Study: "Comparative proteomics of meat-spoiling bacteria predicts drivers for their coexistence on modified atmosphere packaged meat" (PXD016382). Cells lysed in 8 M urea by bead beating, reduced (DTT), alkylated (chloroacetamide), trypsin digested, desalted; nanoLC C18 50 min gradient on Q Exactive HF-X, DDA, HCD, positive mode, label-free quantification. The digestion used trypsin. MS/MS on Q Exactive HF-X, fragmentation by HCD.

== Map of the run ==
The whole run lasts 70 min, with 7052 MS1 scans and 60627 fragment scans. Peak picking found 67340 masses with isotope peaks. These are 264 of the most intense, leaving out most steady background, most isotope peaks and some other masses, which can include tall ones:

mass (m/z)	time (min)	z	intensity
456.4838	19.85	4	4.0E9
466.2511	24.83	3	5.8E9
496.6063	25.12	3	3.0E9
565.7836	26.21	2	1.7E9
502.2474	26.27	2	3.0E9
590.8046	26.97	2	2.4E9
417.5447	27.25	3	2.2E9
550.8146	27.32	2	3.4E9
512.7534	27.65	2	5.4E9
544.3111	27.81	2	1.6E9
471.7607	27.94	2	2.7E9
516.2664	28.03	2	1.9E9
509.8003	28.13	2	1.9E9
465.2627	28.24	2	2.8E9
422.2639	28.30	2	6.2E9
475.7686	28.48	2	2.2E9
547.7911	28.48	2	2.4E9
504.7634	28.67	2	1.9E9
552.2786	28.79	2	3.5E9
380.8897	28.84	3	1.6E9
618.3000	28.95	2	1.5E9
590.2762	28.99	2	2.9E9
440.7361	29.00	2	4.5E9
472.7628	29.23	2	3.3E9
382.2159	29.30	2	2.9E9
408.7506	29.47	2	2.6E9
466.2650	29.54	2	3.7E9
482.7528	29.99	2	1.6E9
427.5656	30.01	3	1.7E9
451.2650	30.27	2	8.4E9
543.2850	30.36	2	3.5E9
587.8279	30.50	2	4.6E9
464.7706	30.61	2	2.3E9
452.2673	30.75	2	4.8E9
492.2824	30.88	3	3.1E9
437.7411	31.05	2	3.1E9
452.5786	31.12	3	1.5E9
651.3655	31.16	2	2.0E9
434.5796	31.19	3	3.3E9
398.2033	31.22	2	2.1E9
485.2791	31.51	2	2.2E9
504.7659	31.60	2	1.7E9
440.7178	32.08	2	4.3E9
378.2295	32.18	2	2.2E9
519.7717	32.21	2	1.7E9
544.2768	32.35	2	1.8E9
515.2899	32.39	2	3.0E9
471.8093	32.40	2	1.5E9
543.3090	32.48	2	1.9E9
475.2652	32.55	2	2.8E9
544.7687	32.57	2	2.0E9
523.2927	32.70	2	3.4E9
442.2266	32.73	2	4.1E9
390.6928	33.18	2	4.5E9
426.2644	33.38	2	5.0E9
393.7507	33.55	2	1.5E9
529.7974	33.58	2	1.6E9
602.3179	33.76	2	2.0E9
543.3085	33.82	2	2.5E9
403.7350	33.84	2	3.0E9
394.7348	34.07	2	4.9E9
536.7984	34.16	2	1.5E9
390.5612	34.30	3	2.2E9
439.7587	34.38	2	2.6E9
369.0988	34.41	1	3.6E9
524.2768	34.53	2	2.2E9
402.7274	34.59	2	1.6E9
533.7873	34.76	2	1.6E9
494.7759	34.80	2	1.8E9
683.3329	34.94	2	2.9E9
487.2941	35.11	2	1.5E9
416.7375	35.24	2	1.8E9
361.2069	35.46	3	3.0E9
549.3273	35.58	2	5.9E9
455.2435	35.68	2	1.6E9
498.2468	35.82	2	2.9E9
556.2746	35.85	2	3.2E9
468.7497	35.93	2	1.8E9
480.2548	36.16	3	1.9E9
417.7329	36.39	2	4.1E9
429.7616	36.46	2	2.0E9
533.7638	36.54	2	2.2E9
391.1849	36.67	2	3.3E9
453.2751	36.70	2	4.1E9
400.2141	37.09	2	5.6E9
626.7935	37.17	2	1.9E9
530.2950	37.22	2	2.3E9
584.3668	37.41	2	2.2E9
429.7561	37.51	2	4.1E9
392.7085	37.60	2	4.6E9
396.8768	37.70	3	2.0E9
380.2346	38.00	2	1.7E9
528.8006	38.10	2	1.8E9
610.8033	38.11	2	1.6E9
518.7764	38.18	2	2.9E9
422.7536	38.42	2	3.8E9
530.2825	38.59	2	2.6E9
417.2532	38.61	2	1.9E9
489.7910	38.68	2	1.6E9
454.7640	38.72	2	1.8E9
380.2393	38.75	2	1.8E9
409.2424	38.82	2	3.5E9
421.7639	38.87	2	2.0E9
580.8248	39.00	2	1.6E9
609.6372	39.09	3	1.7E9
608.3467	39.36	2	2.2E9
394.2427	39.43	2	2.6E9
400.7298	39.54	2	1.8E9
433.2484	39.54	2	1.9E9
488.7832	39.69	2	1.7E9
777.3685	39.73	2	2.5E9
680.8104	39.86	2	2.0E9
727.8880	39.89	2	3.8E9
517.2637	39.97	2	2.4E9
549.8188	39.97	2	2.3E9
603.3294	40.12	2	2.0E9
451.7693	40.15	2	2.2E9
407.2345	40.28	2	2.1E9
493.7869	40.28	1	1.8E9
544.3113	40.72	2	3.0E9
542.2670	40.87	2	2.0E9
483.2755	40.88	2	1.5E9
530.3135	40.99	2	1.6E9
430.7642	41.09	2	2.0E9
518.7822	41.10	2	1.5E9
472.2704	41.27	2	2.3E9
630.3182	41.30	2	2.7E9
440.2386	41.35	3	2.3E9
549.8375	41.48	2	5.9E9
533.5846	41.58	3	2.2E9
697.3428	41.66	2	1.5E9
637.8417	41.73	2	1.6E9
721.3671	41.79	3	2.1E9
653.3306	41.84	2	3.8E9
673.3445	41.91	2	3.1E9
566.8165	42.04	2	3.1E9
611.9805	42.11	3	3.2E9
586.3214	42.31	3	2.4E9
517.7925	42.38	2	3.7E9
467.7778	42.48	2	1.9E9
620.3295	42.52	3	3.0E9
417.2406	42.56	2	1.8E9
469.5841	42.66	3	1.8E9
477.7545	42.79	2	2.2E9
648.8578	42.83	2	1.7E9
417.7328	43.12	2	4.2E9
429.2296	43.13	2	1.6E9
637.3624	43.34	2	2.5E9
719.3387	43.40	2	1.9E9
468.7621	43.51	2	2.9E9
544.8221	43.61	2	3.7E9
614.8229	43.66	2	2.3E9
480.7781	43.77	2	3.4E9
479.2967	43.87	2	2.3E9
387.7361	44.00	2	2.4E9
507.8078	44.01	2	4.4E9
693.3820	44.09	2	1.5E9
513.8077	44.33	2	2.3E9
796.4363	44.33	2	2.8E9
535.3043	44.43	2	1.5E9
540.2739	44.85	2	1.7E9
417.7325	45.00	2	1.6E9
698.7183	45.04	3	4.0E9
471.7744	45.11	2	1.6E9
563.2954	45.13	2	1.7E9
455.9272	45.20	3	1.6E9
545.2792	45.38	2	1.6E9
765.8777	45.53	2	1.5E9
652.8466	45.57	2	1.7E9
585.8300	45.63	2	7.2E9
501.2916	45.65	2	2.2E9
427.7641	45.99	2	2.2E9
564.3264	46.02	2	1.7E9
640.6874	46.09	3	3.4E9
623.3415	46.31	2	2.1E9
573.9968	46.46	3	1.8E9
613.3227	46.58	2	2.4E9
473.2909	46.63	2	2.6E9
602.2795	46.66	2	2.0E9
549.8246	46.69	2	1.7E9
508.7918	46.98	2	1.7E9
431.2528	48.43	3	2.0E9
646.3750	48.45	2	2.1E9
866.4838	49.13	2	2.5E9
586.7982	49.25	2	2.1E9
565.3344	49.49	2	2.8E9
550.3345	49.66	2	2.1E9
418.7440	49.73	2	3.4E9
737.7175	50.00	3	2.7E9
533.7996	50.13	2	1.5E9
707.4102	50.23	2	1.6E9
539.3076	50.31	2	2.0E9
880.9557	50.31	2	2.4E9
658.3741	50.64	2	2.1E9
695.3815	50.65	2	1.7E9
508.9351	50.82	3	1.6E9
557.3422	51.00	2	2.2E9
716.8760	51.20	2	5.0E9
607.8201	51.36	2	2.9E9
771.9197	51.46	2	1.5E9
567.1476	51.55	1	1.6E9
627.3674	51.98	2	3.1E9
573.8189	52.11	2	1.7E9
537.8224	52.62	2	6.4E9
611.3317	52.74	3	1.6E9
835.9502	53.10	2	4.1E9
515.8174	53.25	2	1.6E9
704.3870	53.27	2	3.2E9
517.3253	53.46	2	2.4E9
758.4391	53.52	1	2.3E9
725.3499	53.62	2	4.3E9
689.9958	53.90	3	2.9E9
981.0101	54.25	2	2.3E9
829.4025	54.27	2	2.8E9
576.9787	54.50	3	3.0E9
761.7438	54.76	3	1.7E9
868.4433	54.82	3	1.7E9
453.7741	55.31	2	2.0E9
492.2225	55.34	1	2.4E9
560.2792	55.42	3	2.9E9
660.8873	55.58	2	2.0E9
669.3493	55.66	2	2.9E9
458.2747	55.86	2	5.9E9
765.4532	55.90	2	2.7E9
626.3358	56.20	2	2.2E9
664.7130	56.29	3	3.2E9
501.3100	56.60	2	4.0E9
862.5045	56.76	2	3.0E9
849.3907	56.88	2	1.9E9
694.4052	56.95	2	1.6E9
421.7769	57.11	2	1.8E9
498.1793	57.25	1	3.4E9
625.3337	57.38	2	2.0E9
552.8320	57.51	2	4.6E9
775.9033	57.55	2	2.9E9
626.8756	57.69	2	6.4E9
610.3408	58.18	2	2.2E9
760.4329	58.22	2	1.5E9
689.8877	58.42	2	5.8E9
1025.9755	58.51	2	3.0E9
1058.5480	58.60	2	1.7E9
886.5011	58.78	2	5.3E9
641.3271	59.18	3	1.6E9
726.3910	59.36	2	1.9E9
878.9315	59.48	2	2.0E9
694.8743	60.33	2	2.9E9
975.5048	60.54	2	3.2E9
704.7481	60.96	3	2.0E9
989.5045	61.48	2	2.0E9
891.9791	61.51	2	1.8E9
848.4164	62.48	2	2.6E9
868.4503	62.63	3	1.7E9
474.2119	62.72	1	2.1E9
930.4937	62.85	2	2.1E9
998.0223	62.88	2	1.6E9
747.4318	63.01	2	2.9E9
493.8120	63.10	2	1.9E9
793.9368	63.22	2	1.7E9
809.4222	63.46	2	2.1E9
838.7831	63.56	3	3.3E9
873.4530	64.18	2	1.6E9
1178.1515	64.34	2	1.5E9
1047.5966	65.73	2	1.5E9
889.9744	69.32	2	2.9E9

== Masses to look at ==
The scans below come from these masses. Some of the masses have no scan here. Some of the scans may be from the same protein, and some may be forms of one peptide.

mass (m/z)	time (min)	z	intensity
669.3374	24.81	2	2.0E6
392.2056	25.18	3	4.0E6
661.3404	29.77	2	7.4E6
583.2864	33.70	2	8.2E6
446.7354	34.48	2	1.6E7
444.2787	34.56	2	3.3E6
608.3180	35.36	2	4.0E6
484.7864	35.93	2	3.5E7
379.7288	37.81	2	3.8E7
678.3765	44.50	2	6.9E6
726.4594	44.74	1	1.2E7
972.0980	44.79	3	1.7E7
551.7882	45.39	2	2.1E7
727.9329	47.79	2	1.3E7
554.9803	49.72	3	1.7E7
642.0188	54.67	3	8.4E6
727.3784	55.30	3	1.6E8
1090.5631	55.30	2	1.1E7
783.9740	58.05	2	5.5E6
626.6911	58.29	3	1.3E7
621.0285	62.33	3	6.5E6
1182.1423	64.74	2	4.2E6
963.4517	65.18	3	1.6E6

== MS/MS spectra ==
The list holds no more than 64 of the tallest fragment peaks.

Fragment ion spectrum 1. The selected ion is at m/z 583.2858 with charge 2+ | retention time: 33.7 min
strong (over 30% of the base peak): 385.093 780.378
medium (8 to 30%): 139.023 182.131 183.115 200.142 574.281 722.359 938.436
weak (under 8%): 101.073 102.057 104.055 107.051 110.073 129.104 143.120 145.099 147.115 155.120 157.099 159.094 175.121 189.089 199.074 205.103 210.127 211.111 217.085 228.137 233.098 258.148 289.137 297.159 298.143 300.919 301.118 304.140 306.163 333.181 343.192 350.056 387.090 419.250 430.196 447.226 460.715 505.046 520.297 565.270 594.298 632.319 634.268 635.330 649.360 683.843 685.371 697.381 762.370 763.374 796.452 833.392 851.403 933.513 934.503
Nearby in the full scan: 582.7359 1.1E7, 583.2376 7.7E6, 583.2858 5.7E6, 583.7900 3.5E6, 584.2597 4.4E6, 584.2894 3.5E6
First choice: QVSESDTIMR
Chance of being right: 99%
Labelled peaks:
ion	m/z
a1	101.073
imm E	102.057
imm M	104.055
y1	175.121
a2	200.142
b2-H2O	210.127
b2-NH3	211.111
b2	228.137
y2-NH3	289.137
b3-H2O	297.159
b3-NH3	298.143
y2	306.163
y3	419.250
y8-H2O++	460.715
y4	520.297
parent-H2O++	574.281
y5	635.330
y6	722.359
y7-H2O	833.392
y7	851.403
y8	938.436

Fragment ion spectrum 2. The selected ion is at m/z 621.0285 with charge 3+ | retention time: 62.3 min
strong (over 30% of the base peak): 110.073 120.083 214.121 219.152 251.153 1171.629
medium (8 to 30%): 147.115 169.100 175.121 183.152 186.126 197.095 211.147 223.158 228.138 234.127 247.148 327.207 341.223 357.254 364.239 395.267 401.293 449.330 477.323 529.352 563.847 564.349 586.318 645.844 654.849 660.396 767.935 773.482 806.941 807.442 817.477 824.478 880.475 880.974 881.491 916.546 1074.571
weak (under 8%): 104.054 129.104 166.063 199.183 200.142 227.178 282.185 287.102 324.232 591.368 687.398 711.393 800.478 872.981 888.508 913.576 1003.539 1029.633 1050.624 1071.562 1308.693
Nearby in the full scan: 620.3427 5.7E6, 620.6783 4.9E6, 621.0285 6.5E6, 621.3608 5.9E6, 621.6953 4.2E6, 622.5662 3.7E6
First choice: VNLILHPADDLMQILR
Chance of being right: 90%
Labelled peaks:
ion	m/z
imm M	104.054
imm H	110.073
internal PA	169.100
y1	175.121
a2	186.126
b2-NH3	197.095
internal LI-CO	199.183
internal NL-CO	200.142
b2	214.121
internal LH-CO	223.158
internal LI	227.178
internal NL	228.138
internal LH	251.153
b3	327.207
internal NLI	341.223
internal ILH	364.239
y3	401.293
internal LILH	477.323
y4	529.352
y10++	586.318
y11-H2O++	645.844
y11++	654.849
y5	660.396
y12++	711.393
y13++	767.935
y6	773.482
y14++	824.478
y15-NH3++	872.981
y7	888.508
y8	1003.539
b10-NH3	1071.562
y9	1074.571
y10	1171.629
y11	1308.693
Probable co-eluting peptide: LPIVTVLDELK [z=2] - y1 147.115, b2 211.147, b3 324.232, y7 817.477, y8 916.546, y9 1029.633

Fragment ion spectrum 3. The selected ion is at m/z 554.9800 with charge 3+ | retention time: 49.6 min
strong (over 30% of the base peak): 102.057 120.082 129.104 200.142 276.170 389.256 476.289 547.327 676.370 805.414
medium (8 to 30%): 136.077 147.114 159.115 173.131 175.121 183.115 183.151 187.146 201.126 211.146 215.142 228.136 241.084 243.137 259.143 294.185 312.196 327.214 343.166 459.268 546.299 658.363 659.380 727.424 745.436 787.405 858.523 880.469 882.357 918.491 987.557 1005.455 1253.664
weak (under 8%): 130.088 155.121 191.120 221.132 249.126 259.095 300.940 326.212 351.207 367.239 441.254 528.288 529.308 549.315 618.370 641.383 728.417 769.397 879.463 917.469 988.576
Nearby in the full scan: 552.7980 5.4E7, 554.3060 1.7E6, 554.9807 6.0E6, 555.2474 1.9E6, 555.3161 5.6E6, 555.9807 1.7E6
First choice: AKPITFSLEEASLTR
Chance of being right: 98%
Labelled peaks:
ion	m/z
imm E	102.057
imm F	120.082
internal SL-CO	173.131
y1	175.121
b2-NH3	183.115
internal PI-CO	183.151
internal IT-CO	187.146
b2	200.142
internal SL	201.126
internal PI	211.146
internal IT	215.142
internal TF-CO	221.132
internal EE-H2O	241.084
internal LE	243.137
internal TF	249.126
internal EE	259.095
y2-NH3	259.143
y2	276.170
internal PIT-H2O	294.185
internal PIT	312.196
y3	389.256
internal PITF	459.268
y4	476.289
internal PITFS	546.299
y5	547.327
y6-H2O	658.363
internal PITFSL	659.380
y6	676.370
b7-H2O	727.424
b7	745.436
y7-H2O	787.405
y7	805.414
b8	858.523
b9	987.557
y11	1253.664

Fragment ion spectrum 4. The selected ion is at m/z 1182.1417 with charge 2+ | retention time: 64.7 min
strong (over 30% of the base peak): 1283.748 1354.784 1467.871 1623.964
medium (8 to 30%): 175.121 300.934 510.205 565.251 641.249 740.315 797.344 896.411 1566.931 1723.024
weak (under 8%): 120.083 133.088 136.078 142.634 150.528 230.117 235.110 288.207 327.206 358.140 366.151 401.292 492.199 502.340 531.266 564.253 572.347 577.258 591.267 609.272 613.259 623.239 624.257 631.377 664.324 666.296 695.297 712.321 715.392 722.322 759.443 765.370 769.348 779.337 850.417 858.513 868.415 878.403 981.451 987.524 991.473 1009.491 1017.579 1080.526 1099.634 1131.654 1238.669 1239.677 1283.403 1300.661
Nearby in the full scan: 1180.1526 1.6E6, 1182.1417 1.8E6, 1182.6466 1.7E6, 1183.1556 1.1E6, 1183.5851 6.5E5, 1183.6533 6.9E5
First choice: AYMSGMVGVIAPSQLVQETLIR
Chance of being right: 65%
Other possibilities: AYMSGMVGVIAPSQLVQETLLR (prob. 35%)
I/L variants: identical fragment masses.
Labelled peaks, assuming the first:
ion	m/z
imm Y	136.078
y1	175.121
b2	235.110
y2	288.207
b3	366.151
y3	401.292
b5-H2O	492.199
y4	502.340
b5	510.205
b6-H2O	623.239
y5	631.377
b6	641.249
a7	712.321
b7	740.315
y6	759.443
a8	769.348
b8-H2O	779.337
b8	797.344
y7	858.513
a9	868.415
b9-H2O	878.403
b9	896.411
b10-H2O	991.473
b10	1009.491
b11	1080.526
y11	1283.748
y12	1354.784
y13	1467.871
y14	1566.931
y15	1623.964
y16	1723.024

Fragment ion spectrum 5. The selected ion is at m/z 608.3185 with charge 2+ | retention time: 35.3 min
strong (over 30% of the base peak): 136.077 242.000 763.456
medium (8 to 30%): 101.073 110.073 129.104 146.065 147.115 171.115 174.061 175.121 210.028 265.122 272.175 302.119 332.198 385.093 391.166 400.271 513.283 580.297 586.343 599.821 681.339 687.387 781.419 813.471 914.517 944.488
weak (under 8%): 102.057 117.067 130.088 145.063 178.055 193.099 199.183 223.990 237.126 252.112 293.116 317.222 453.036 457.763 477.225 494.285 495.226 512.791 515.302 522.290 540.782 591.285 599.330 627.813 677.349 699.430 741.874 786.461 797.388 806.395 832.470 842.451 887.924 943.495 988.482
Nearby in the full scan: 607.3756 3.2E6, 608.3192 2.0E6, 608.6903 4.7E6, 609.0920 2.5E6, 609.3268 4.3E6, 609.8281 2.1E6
First choice: (ac)-MQTNLADKPR
Chance of being right: 90%
Labelled peaks:
ion	m/z
imm Q	101.073
a1	146.065
b1	174.061
y1	175.121
y2	272.175
b2	302.119
y3	400.271
y8++	457.763
y9-H2O++	512.791
y9-NH3++	513.283
y4	515.302
y5	586.343
y6	699.430
y7	813.471
y8	914.517

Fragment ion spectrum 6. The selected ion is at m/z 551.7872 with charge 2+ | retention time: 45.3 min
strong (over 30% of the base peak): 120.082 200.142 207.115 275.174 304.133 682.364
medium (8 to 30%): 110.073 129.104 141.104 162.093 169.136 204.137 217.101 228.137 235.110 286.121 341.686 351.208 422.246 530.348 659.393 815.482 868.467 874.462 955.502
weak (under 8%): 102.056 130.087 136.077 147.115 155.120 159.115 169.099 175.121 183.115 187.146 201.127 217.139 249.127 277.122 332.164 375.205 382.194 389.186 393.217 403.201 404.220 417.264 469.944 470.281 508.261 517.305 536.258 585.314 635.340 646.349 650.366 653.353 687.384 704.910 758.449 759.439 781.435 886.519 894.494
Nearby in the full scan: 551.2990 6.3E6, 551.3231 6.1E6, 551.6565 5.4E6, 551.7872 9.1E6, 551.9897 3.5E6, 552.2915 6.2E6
First choice: FSSVPYAGFK
Chance of being right: 99%
Labelled peaks:
ion	m/z
imm F	120.082
y1-H2O	129.104
y1-NH3	130.087
imm Y	136.077
y1	147.115
a2	207.115
b2-H2O	217.101
b2	235.110
b3-H2O	304.133
internal PYA	332.164
y6++	341.686
y3	351.208
internal PYAG	389.186
b4-H2O	403.201
y4	422.246
internal PYAGF	536.258
y5	585.314
y6	682.364
y7	781.435
y8	868.467
y9	955.502
Probable co-eluting peptide: NIDLELEAGK [z=2] - y2 204.137, b2 228.137, y3 275.174, y4 404.220, y5 517.305, y6 646.349, y7 759.439, y8 874.462

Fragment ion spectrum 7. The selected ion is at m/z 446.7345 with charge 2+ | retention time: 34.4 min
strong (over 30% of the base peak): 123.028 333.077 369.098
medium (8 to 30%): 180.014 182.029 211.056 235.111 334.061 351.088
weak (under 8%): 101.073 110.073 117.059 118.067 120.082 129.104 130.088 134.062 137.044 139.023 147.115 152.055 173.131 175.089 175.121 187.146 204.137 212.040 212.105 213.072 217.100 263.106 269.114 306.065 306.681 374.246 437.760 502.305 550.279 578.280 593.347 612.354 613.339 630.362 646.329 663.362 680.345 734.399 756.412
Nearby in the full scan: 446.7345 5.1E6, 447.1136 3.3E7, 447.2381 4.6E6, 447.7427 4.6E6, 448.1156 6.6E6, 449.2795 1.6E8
First choice: DFQGAGLGK
Chance of being right: 90%
Labelled peaks:
ion	m/z
imm Q	101.073
imm F	120.082
y1-H2O	129.104
y1-NH3	130.088
y1	147.115
y2	204.137
a2	235.111
b2	263.106
y4	374.246
y6	502.305
y7-NH3	613.339
y7	630.362

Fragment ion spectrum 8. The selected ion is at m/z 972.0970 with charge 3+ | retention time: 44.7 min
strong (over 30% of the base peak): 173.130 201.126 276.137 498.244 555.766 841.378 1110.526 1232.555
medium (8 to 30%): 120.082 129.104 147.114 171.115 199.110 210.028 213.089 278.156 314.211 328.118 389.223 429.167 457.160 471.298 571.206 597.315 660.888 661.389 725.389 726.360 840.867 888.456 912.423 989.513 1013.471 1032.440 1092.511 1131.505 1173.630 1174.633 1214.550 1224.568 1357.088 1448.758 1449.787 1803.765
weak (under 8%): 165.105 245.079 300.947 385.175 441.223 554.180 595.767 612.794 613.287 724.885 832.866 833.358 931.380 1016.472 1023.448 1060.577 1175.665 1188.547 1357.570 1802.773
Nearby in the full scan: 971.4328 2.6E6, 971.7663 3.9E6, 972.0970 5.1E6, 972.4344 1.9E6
First choice: TVLADYHDTDTPDDENPTADEVGYMK picked at isotope +2
Chance of being right: 99%
Labelled peaks:
ion	m/z
y1-H2O	129.104
y1	147.114
internal TP-CO	171.115
a2	173.130
internal TP	199.110
b2	201.126
internal PD	213.089
internal DE	245.079
y2	278.156
b3	314.211
internal PDD	328.118
internal PTAD	385.175
internal DTPD	429.167
y3	441.223
internal PDDE	457.160
y4	498.244
y10++	555.766
internal PDDEN	571.206
y5	597.315
y11++	612.794
internal PTADEV	613.287
y6	726.360
y15++	840.867
y7	841.378
y8	912.423
y9	1013.471
b9	1016.472
y10-H2O	1092.511
y10	1110.526
b10	1131.505
b11-H2O	1214.550
y11	1224.568
b11	1232.555

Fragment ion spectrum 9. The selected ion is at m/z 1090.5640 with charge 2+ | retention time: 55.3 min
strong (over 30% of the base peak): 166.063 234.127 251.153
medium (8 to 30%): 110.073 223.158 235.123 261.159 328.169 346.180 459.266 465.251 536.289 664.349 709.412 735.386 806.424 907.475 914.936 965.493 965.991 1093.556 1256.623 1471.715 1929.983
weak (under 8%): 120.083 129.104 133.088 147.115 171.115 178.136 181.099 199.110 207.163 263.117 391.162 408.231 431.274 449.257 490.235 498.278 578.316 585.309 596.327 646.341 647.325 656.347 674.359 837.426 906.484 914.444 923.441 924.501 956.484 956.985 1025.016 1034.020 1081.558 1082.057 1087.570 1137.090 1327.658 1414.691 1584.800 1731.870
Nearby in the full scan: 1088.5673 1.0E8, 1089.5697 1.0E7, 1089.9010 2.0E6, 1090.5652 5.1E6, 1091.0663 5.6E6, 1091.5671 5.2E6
First choice: IHPTFLGSAYWTAAQAGFNK
Chance of being right: 99%
Labelled peaks:
ion	m/z
imm H	110.073
imm F	120.083
y1-H2O	129.104
y1	147.115
internal LG	171.115
internal PT-H2O	181.099
internal PT	199.110
a2	223.158
internal HP	235.123
b2	251.153
y2	261.159
internal PTF-H2O	328.169
internal PTF	346.180
y3	408.231
b4	449.257
internal PTFL	459.266
y4	465.251
y5	536.289
b5-H2O	578.316
b5	596.327
y6-NH3	647.325
y6	664.349
b6	709.412
y7	735.386
y8	806.424
y9	907.475
b9	924.501
y18-H2O++	956.484
y18-NH3++	956.985
y18++	965.493
y18++ 13C	965.991
y19-H2O++	1025.016
y19++	1034.020
parent-H2O++	1081.558
parent-NH3++	1082.057
b10	1087.570
y10	1093.556
y11	1256.623
y12	1327.658
y13	1414.691
y14	1471.715
y15	1584.800
y16	1731.870
y18	1929.983

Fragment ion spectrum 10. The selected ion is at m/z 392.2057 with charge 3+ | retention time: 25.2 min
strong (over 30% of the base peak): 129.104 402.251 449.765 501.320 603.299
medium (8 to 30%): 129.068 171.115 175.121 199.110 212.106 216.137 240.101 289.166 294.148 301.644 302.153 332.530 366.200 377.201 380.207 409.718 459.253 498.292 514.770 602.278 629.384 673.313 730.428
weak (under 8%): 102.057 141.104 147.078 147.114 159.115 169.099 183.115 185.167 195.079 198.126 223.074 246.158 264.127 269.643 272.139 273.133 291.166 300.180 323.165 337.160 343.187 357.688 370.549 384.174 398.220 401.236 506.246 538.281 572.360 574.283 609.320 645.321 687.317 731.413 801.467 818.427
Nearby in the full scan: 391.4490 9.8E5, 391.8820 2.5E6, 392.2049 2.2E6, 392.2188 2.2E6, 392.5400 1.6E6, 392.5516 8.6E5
First choice: EQVSKPEMAR
Chance of being right: 99%
Labelled peaks:
ion	m/z
a1	102.057
y1	175.121
b2-H2O	240.101
y2	246.158
y5++	302.153
y6-NH3++	357.688
y6++	366.200
y3	377.201
y7++	409.718
y8++	459.253
y4	506.246
y9-NH3++	514.770
y5	603.299
y7	818.427
Probable co-eluting peptide: RPGSM(ox)GAVINR [z=3] - y2 289.166, b4 398.220, y3 402.251, y4 501.320, y5 572.360, b6 602.278, y6 629.384, b7 673.313

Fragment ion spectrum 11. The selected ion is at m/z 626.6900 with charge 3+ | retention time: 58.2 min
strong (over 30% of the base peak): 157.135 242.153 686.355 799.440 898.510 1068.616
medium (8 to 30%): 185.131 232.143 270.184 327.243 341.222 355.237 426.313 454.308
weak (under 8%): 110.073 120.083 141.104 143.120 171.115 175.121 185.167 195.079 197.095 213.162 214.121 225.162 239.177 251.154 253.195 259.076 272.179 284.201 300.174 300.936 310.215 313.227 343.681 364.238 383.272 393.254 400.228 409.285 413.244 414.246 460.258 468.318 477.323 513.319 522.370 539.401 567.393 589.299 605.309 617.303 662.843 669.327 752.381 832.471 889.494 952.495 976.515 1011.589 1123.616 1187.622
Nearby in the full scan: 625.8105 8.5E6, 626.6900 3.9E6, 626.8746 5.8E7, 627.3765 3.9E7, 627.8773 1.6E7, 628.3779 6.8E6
First choice: VNLILHPADDLM(ox)QILR picked at isotope +1
Chance of being right: 45%
Labelled peaks:
ion	m/z
imm H	110.073
y1	175.121
b2-NH3	197.095
b2	214.121
y11++	662.843
y14++	832.471
y15++	889.494
y10-CH4SO	1123.616
y10	1187.622

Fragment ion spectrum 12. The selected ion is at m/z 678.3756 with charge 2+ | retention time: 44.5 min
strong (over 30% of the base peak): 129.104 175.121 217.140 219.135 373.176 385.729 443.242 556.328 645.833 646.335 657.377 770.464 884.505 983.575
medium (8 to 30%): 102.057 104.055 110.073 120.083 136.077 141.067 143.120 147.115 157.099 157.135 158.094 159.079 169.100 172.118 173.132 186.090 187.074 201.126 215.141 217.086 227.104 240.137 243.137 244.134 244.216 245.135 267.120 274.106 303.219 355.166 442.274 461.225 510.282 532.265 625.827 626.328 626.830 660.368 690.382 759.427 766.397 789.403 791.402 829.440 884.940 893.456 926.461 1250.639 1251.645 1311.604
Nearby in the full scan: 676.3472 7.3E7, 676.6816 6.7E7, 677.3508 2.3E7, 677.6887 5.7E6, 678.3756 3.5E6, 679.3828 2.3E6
First choice: VGSEVNLTLPNGR
Chance of being right: 99%
Labelled peaks:
ion	m/z
imm E	102.057
a2	129.104
b2	157.099
y1-NH3	158.094
y1	175.121
internal LT	215.141
internal SE	217.086
b3	244.134
internal GSE	274.106
b4-H2O	355.166
b4	373.176
internal NLTL	442.274
y4	443.242
y5	556.328
y6	657.377
y7	770.464
y8	884.505
y9	983.575

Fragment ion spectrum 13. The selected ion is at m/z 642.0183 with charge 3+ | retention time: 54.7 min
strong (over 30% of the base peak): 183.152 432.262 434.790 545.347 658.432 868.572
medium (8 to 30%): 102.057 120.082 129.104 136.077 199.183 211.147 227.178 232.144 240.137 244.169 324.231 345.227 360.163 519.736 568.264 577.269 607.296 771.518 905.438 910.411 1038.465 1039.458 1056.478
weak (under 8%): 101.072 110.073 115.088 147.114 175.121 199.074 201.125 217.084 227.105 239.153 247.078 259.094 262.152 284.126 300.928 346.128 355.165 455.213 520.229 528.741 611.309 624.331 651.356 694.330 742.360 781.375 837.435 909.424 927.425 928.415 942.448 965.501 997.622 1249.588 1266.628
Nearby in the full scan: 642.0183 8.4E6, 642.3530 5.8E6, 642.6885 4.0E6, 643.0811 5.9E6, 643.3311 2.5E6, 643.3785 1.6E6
First choice: QKYGFSSEEPIILSLGR
Chance of being right: 99%
Labelled peaks:
ion	m/z
a1	101.072
imm E	102.057
imm F	120.082
imm Y	136.077
y1	175.121
internal PI-CO	183.152
internal SE-H2O	199.074
internal II-CO	199.183
internal LS	201.125
internal PI	211.147
internal SE	217.084
internal EP	227.105
internal II	227.178
y2	232.144
b2-H2O	239.153
b2-NH3	240.137
internal EE	259.094
internal PII	324.231
y3	345.227
internal SEE	346.128
y4	432.262
y8++	434.790
b8-H2O++	455.213
b9-H2O++	519.736
b9-NH3++	520.229
b9++	528.741
y5	545.347
b10-H2O++	568.264
b10++	577.269
b5-NH3	607.296
y6	658.432
b6-NH3	694.330
y7	771.518
y8	868.572
b8-H2O	909.424
b8-NH3	910.411
b8	927.425
y9	997.622
b9-H2O	1038.465
b9-NH3	1039.458
b9	1056.478
b11-NH3	1249.588

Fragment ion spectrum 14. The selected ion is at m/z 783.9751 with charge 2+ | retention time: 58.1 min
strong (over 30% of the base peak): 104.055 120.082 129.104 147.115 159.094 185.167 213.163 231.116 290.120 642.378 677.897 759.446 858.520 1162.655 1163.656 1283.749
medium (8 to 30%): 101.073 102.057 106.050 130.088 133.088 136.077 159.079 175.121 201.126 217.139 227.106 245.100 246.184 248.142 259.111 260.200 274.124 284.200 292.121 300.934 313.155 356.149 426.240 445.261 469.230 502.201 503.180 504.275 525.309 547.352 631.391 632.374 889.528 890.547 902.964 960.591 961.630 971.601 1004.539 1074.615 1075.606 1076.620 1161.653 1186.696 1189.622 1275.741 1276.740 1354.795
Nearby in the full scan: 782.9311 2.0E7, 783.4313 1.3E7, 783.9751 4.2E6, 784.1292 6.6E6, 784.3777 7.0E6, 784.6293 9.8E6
First choice: VIAPSQLVQETLIR
Chance of being right: 50%
Other possibilities: VIAPSQLVQETLLR (prob. 50%)
I/L variants: identical fragment masses.
Labelled peaks, assuming the first:
ion	m/z
imm Q	101.073
imm E	102.057
y1	175.121
a2	185.167
b2	213.163
b3	284.200
internal PSQ	313.155
internal PSQL	426.240
internal PSQLV	525.309
y5	631.391
y11++	642.378
y12++	677.897
y6	759.446
y7	858.520
y8	971.601
y10	1186.696
y11	1283.749
y12	1354.795

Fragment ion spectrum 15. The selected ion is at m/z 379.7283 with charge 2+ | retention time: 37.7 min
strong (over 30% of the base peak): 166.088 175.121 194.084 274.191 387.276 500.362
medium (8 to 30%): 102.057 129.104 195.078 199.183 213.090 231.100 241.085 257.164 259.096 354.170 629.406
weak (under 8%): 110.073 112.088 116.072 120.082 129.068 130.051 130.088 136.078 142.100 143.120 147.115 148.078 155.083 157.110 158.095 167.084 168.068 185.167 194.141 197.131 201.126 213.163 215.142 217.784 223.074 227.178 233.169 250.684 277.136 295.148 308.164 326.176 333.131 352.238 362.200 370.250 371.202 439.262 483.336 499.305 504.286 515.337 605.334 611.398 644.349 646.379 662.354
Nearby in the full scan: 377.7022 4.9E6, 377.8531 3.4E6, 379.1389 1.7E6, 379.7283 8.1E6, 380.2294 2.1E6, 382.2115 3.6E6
First choice: no peptide assigned

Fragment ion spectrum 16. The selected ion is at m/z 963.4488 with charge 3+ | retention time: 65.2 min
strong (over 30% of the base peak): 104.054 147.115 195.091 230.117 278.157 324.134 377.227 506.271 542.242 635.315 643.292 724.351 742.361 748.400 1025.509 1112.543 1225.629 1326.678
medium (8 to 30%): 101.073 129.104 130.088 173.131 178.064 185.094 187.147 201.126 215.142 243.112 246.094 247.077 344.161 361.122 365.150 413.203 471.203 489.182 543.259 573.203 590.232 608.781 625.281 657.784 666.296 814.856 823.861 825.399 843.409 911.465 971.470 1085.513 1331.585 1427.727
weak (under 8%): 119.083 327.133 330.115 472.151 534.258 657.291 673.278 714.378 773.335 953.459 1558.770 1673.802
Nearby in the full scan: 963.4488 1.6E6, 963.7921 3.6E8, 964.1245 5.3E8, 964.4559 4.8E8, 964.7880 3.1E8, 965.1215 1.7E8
First choice: unassigned

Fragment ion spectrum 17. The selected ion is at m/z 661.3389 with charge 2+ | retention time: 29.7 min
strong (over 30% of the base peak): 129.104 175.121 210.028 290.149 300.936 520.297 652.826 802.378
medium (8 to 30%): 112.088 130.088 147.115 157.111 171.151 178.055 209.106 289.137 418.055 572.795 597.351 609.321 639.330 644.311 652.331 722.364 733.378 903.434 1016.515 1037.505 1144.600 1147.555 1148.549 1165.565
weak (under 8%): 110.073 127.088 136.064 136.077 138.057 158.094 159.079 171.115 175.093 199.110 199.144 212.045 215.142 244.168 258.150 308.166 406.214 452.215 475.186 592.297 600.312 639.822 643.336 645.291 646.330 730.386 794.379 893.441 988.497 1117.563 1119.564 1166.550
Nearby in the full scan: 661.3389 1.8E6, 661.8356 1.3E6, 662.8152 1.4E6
Relative to scan 1, the neutral mass is about 156.11 Da heavier. Recurring here: that scan's y1, y4 and y6.
First choice: RQVSESDTIMR
Chance of being right: 99%
Labelled peaks:
ion	m/z
imm R-NH3	112.088
y1-H2O	157.111
y1-NH3	158.094
y1	175.121
internal TI	215.142
y2-NH3	289.137
b8++	452.215
y4	520.297
b5	600.312
parent-H2O++	652.331
parent-NH3++	652.826
y6	722.364
b7	802.378
b8	903.434
b9	1016.515
y9	1037.505
a10	1119.564
b10	1147.555
y10-NH3	1148.549
y10	1165.565

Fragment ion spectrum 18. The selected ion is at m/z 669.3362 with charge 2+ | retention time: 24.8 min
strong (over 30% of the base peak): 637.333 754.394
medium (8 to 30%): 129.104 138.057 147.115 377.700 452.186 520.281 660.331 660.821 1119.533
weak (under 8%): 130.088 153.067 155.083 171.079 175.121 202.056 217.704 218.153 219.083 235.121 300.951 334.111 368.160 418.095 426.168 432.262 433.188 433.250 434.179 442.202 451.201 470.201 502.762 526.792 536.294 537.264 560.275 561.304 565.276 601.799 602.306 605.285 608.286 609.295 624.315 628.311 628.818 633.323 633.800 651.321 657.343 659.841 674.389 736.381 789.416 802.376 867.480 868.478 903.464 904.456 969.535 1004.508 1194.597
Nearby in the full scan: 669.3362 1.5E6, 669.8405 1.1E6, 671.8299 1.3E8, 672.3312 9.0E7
Compared with scan 17, this peptide measures about 15.99 Da heavier. Recurring here: that scan's b7 and y1. Moved by the same mass: that scan's y4 to 536.294.
First choice: RQVSESDTIM(ox)R
Chance of being right: 90%
Labelled peaks:
ion	m/z
y1	175.121
y4	536.294
y5	651.321
parent-H2O++	660.331
parent-NH3++	660.821
b7	802.376

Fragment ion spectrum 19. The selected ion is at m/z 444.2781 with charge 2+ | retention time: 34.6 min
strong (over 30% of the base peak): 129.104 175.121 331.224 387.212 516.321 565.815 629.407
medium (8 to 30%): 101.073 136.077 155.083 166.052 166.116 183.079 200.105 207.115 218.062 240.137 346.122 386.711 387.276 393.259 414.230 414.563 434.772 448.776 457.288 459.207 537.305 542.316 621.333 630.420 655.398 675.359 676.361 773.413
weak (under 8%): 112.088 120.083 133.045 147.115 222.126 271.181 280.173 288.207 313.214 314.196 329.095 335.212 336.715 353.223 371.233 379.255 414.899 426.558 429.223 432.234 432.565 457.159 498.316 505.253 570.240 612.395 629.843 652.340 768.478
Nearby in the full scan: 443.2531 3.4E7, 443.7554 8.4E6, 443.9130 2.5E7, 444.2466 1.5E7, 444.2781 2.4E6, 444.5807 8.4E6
First choice: unknown

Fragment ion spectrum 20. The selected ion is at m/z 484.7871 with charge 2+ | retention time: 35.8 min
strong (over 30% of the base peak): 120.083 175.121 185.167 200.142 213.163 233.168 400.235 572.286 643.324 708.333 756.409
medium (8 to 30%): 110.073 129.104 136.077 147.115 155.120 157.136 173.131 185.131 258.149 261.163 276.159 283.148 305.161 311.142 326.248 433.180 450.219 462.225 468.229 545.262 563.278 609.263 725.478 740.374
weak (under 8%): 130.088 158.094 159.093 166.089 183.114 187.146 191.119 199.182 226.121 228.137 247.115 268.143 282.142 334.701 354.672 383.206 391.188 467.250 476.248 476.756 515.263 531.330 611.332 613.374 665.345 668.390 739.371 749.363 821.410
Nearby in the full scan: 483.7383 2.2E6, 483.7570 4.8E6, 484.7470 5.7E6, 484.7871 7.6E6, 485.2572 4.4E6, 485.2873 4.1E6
First choice: LVIAGDGPAR
Chance of being right: 99%
Labelled peaks:
ion	m/z
internal IA-CO	157.136
y1-NH3	158.094
y1	175.121
internal IA	185.131
a2	185.167
b2	213.163
internal GPA	226.121
b3	326.248
y4-NH3	383.206
y4	400.235
y5	515.263
y6	572.286
y7	643.324
y8	756.409
Probable co-eluting peptide: FIVM(ox)ADEK [z=2] - y1 147.115, b2 261.163, y2 276.159, y3 391.188, y4 462.225, y5 609.263, y6 708.333

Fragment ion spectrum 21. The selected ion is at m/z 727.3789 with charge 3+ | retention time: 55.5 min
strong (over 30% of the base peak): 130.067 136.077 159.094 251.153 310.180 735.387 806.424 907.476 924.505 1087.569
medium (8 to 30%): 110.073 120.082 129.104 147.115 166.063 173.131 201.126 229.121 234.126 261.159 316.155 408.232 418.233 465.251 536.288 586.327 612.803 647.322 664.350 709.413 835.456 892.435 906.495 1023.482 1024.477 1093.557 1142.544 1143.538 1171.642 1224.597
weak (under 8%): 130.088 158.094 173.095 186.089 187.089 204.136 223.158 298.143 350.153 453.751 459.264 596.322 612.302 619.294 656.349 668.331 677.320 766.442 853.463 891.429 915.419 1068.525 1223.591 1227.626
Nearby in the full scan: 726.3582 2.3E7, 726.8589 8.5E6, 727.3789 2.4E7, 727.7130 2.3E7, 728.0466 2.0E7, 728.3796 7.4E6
The same neutral mass as scan 9, in a different charge state and at about the same time. Shared peaks include that scan's y3, y4, y5, y6, y7, y8, y9 and y10.
First choice: IHPTFLGSAYWTAAQAGFNK
Chance of being right: 99%
Labelled peaks:
ion	m/z
imm H	110.073
imm F	120.082
y1-H2O	129.104
y1-NH3	130.088
imm Y	136.077
y1	147.115
imm W	159.094
internal TA	173.095
a2	223.158
b2	251.153
y2	261.159
internal YW	350.153
y3	408.232
b8-H2O++	418.233
b9-H2O++	453.751
internal PTFL	459.264
y4	465.251
y5	536.288
b5	596.322
y6-NH3	647.322
y6	664.350
b6	709.413
y7	735.387
y8	806.424
b8-H2O	835.456
b8	853.463
b9-H2O	906.495
y9	907.476
b9	924.505
b10	1087.569
y10	1093.557

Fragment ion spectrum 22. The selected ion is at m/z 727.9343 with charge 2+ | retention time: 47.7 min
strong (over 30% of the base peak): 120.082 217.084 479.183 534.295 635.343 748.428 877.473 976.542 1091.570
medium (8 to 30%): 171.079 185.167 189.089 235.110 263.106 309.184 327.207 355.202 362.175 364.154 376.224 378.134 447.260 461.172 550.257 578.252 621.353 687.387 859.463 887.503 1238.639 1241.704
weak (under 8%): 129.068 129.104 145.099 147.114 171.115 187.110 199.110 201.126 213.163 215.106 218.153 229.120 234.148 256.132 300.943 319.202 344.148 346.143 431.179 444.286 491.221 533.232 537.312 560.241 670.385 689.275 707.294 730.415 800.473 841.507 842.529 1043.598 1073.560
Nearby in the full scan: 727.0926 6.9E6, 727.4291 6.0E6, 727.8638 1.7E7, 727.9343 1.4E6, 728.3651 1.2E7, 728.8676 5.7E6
First choice: VIPTGVSLPSTGVAR picked at isotope +1
Chance of being right: 65%
Labelled peaks:
ion	m/z
a2	185.167
b2	213.163
y13++	621.353
y7	687.387
y8	800.473
y9	887.503
y11	1043.598
y13	1241.704

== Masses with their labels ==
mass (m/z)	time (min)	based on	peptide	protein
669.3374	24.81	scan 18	RQVSESDTIM(ox)R	Glycosyltransferase family 4 protein (A0AB35FXD4)
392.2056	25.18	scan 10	EQVSKPEMAR	MFS transporter (A0AB35FZ55)
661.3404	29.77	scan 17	RQVSESDTIMR	Glycosyltransferase family 4 protein (A0AB35FXD4)
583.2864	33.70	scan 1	QVSESDTIMR	Glycosyltransferase family 4 protein (A0AB35FXD4)
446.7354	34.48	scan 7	DFQGAGLGK	GNAT family N-acetyltransferase (A0AB35G0J9)
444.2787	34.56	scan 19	unlabelled	-
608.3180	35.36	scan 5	(ac)-MQTNLADKPR	MFS transporter (A0AB35FZ55)
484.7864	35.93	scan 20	LVIAGDGPAR	Glycosyltransferase family 4 protein (A0AB35FXD4)
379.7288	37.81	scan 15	unlabelled	-
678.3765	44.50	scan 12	VGSEVNLTLPNGR	GNAT family N-acetyltransferase (A0AB35G0J9)
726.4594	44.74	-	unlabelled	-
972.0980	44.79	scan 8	TVLADYHDTDTPDDENPTADEVGYMK picked at isotope +2	Glycosyltransferase family 4 protein (A0AB35FXD4)
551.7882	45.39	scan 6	FSSVPYAGFK	Glycosyltransferase family 4 protein (A0AB35FXD4)
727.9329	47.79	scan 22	VIPTGVSLPSTGVAR picked at isotope +1 (uncertain)	Glycosyltransferase family 4 protein (A0AB35FXD4), if the peptide is right
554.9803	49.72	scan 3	AKPITFSLEEASLTR	GNAT family N-acetyltransferase (A0AB35G0J9)
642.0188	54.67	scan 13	QKYGFSSEEPIILSLGR	Glycosyltransferase family 4 protein (A0AB35FXD4)
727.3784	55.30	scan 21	IHPTFLGSAYWTAAQAGFNK	Fructose permease (A0AB35FXL9)
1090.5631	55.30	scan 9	IHPTFLGSAYWTAAQAGFNK	Fructose permease (A0AB35FXL9)
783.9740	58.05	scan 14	VIAPSQLVQETLIR (I or L uncertain)	Glycosyltransferase family 4 protein (A0AB35FXD4)
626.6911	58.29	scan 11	VNLILHPADDLM(ox)QILR picked at isotope +1 (only a guess)	Fructose permease (A0AB35FXL9), if the peptide is right
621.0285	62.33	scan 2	VNLILHPADDLMQILR	Fructose permease (A0AB35FXL9)
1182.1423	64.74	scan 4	AYMSGMVGVIAPSQLVQETLIR (I or L uncertain)	Glycosyltransferase family 4 protein (A0AB35FXD4)
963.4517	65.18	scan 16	unlabelled	-

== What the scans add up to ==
- Scans 1, 4, 6, 8, 13, 14, 17, 18 and 20: 8 peptides of Glycosyltransferase family 4 protein (KII88_01755, A0AB35FXD4). These scans cover residues 57-66, 145-166, 194-210, 236-245, 342-352 and 374-399 of its 409 residues. Scan 22 may belong here too.
- Scans 2, 9 and 21: 2 peptides of Fructose permease (KII88_01875, A0AB35FXL9). These scans cover residues 48-67 and 162-177 of its 244 residues. Scan 11 may belong here too.
- Scans 3, 7 and 12: 3 peptides of GNAT family N-acetyltransferase (KII88_06855, A0AB35G0J9). These scans cover residues 6-20, 91-99 and 140-152 of its 170 residues.
- Scans 5 and 10: 2 peptides of MFS transporter (KII88_05105, A0AB35FZ55). These scans cover residues 1-10 and 205-214 of its 406 residues.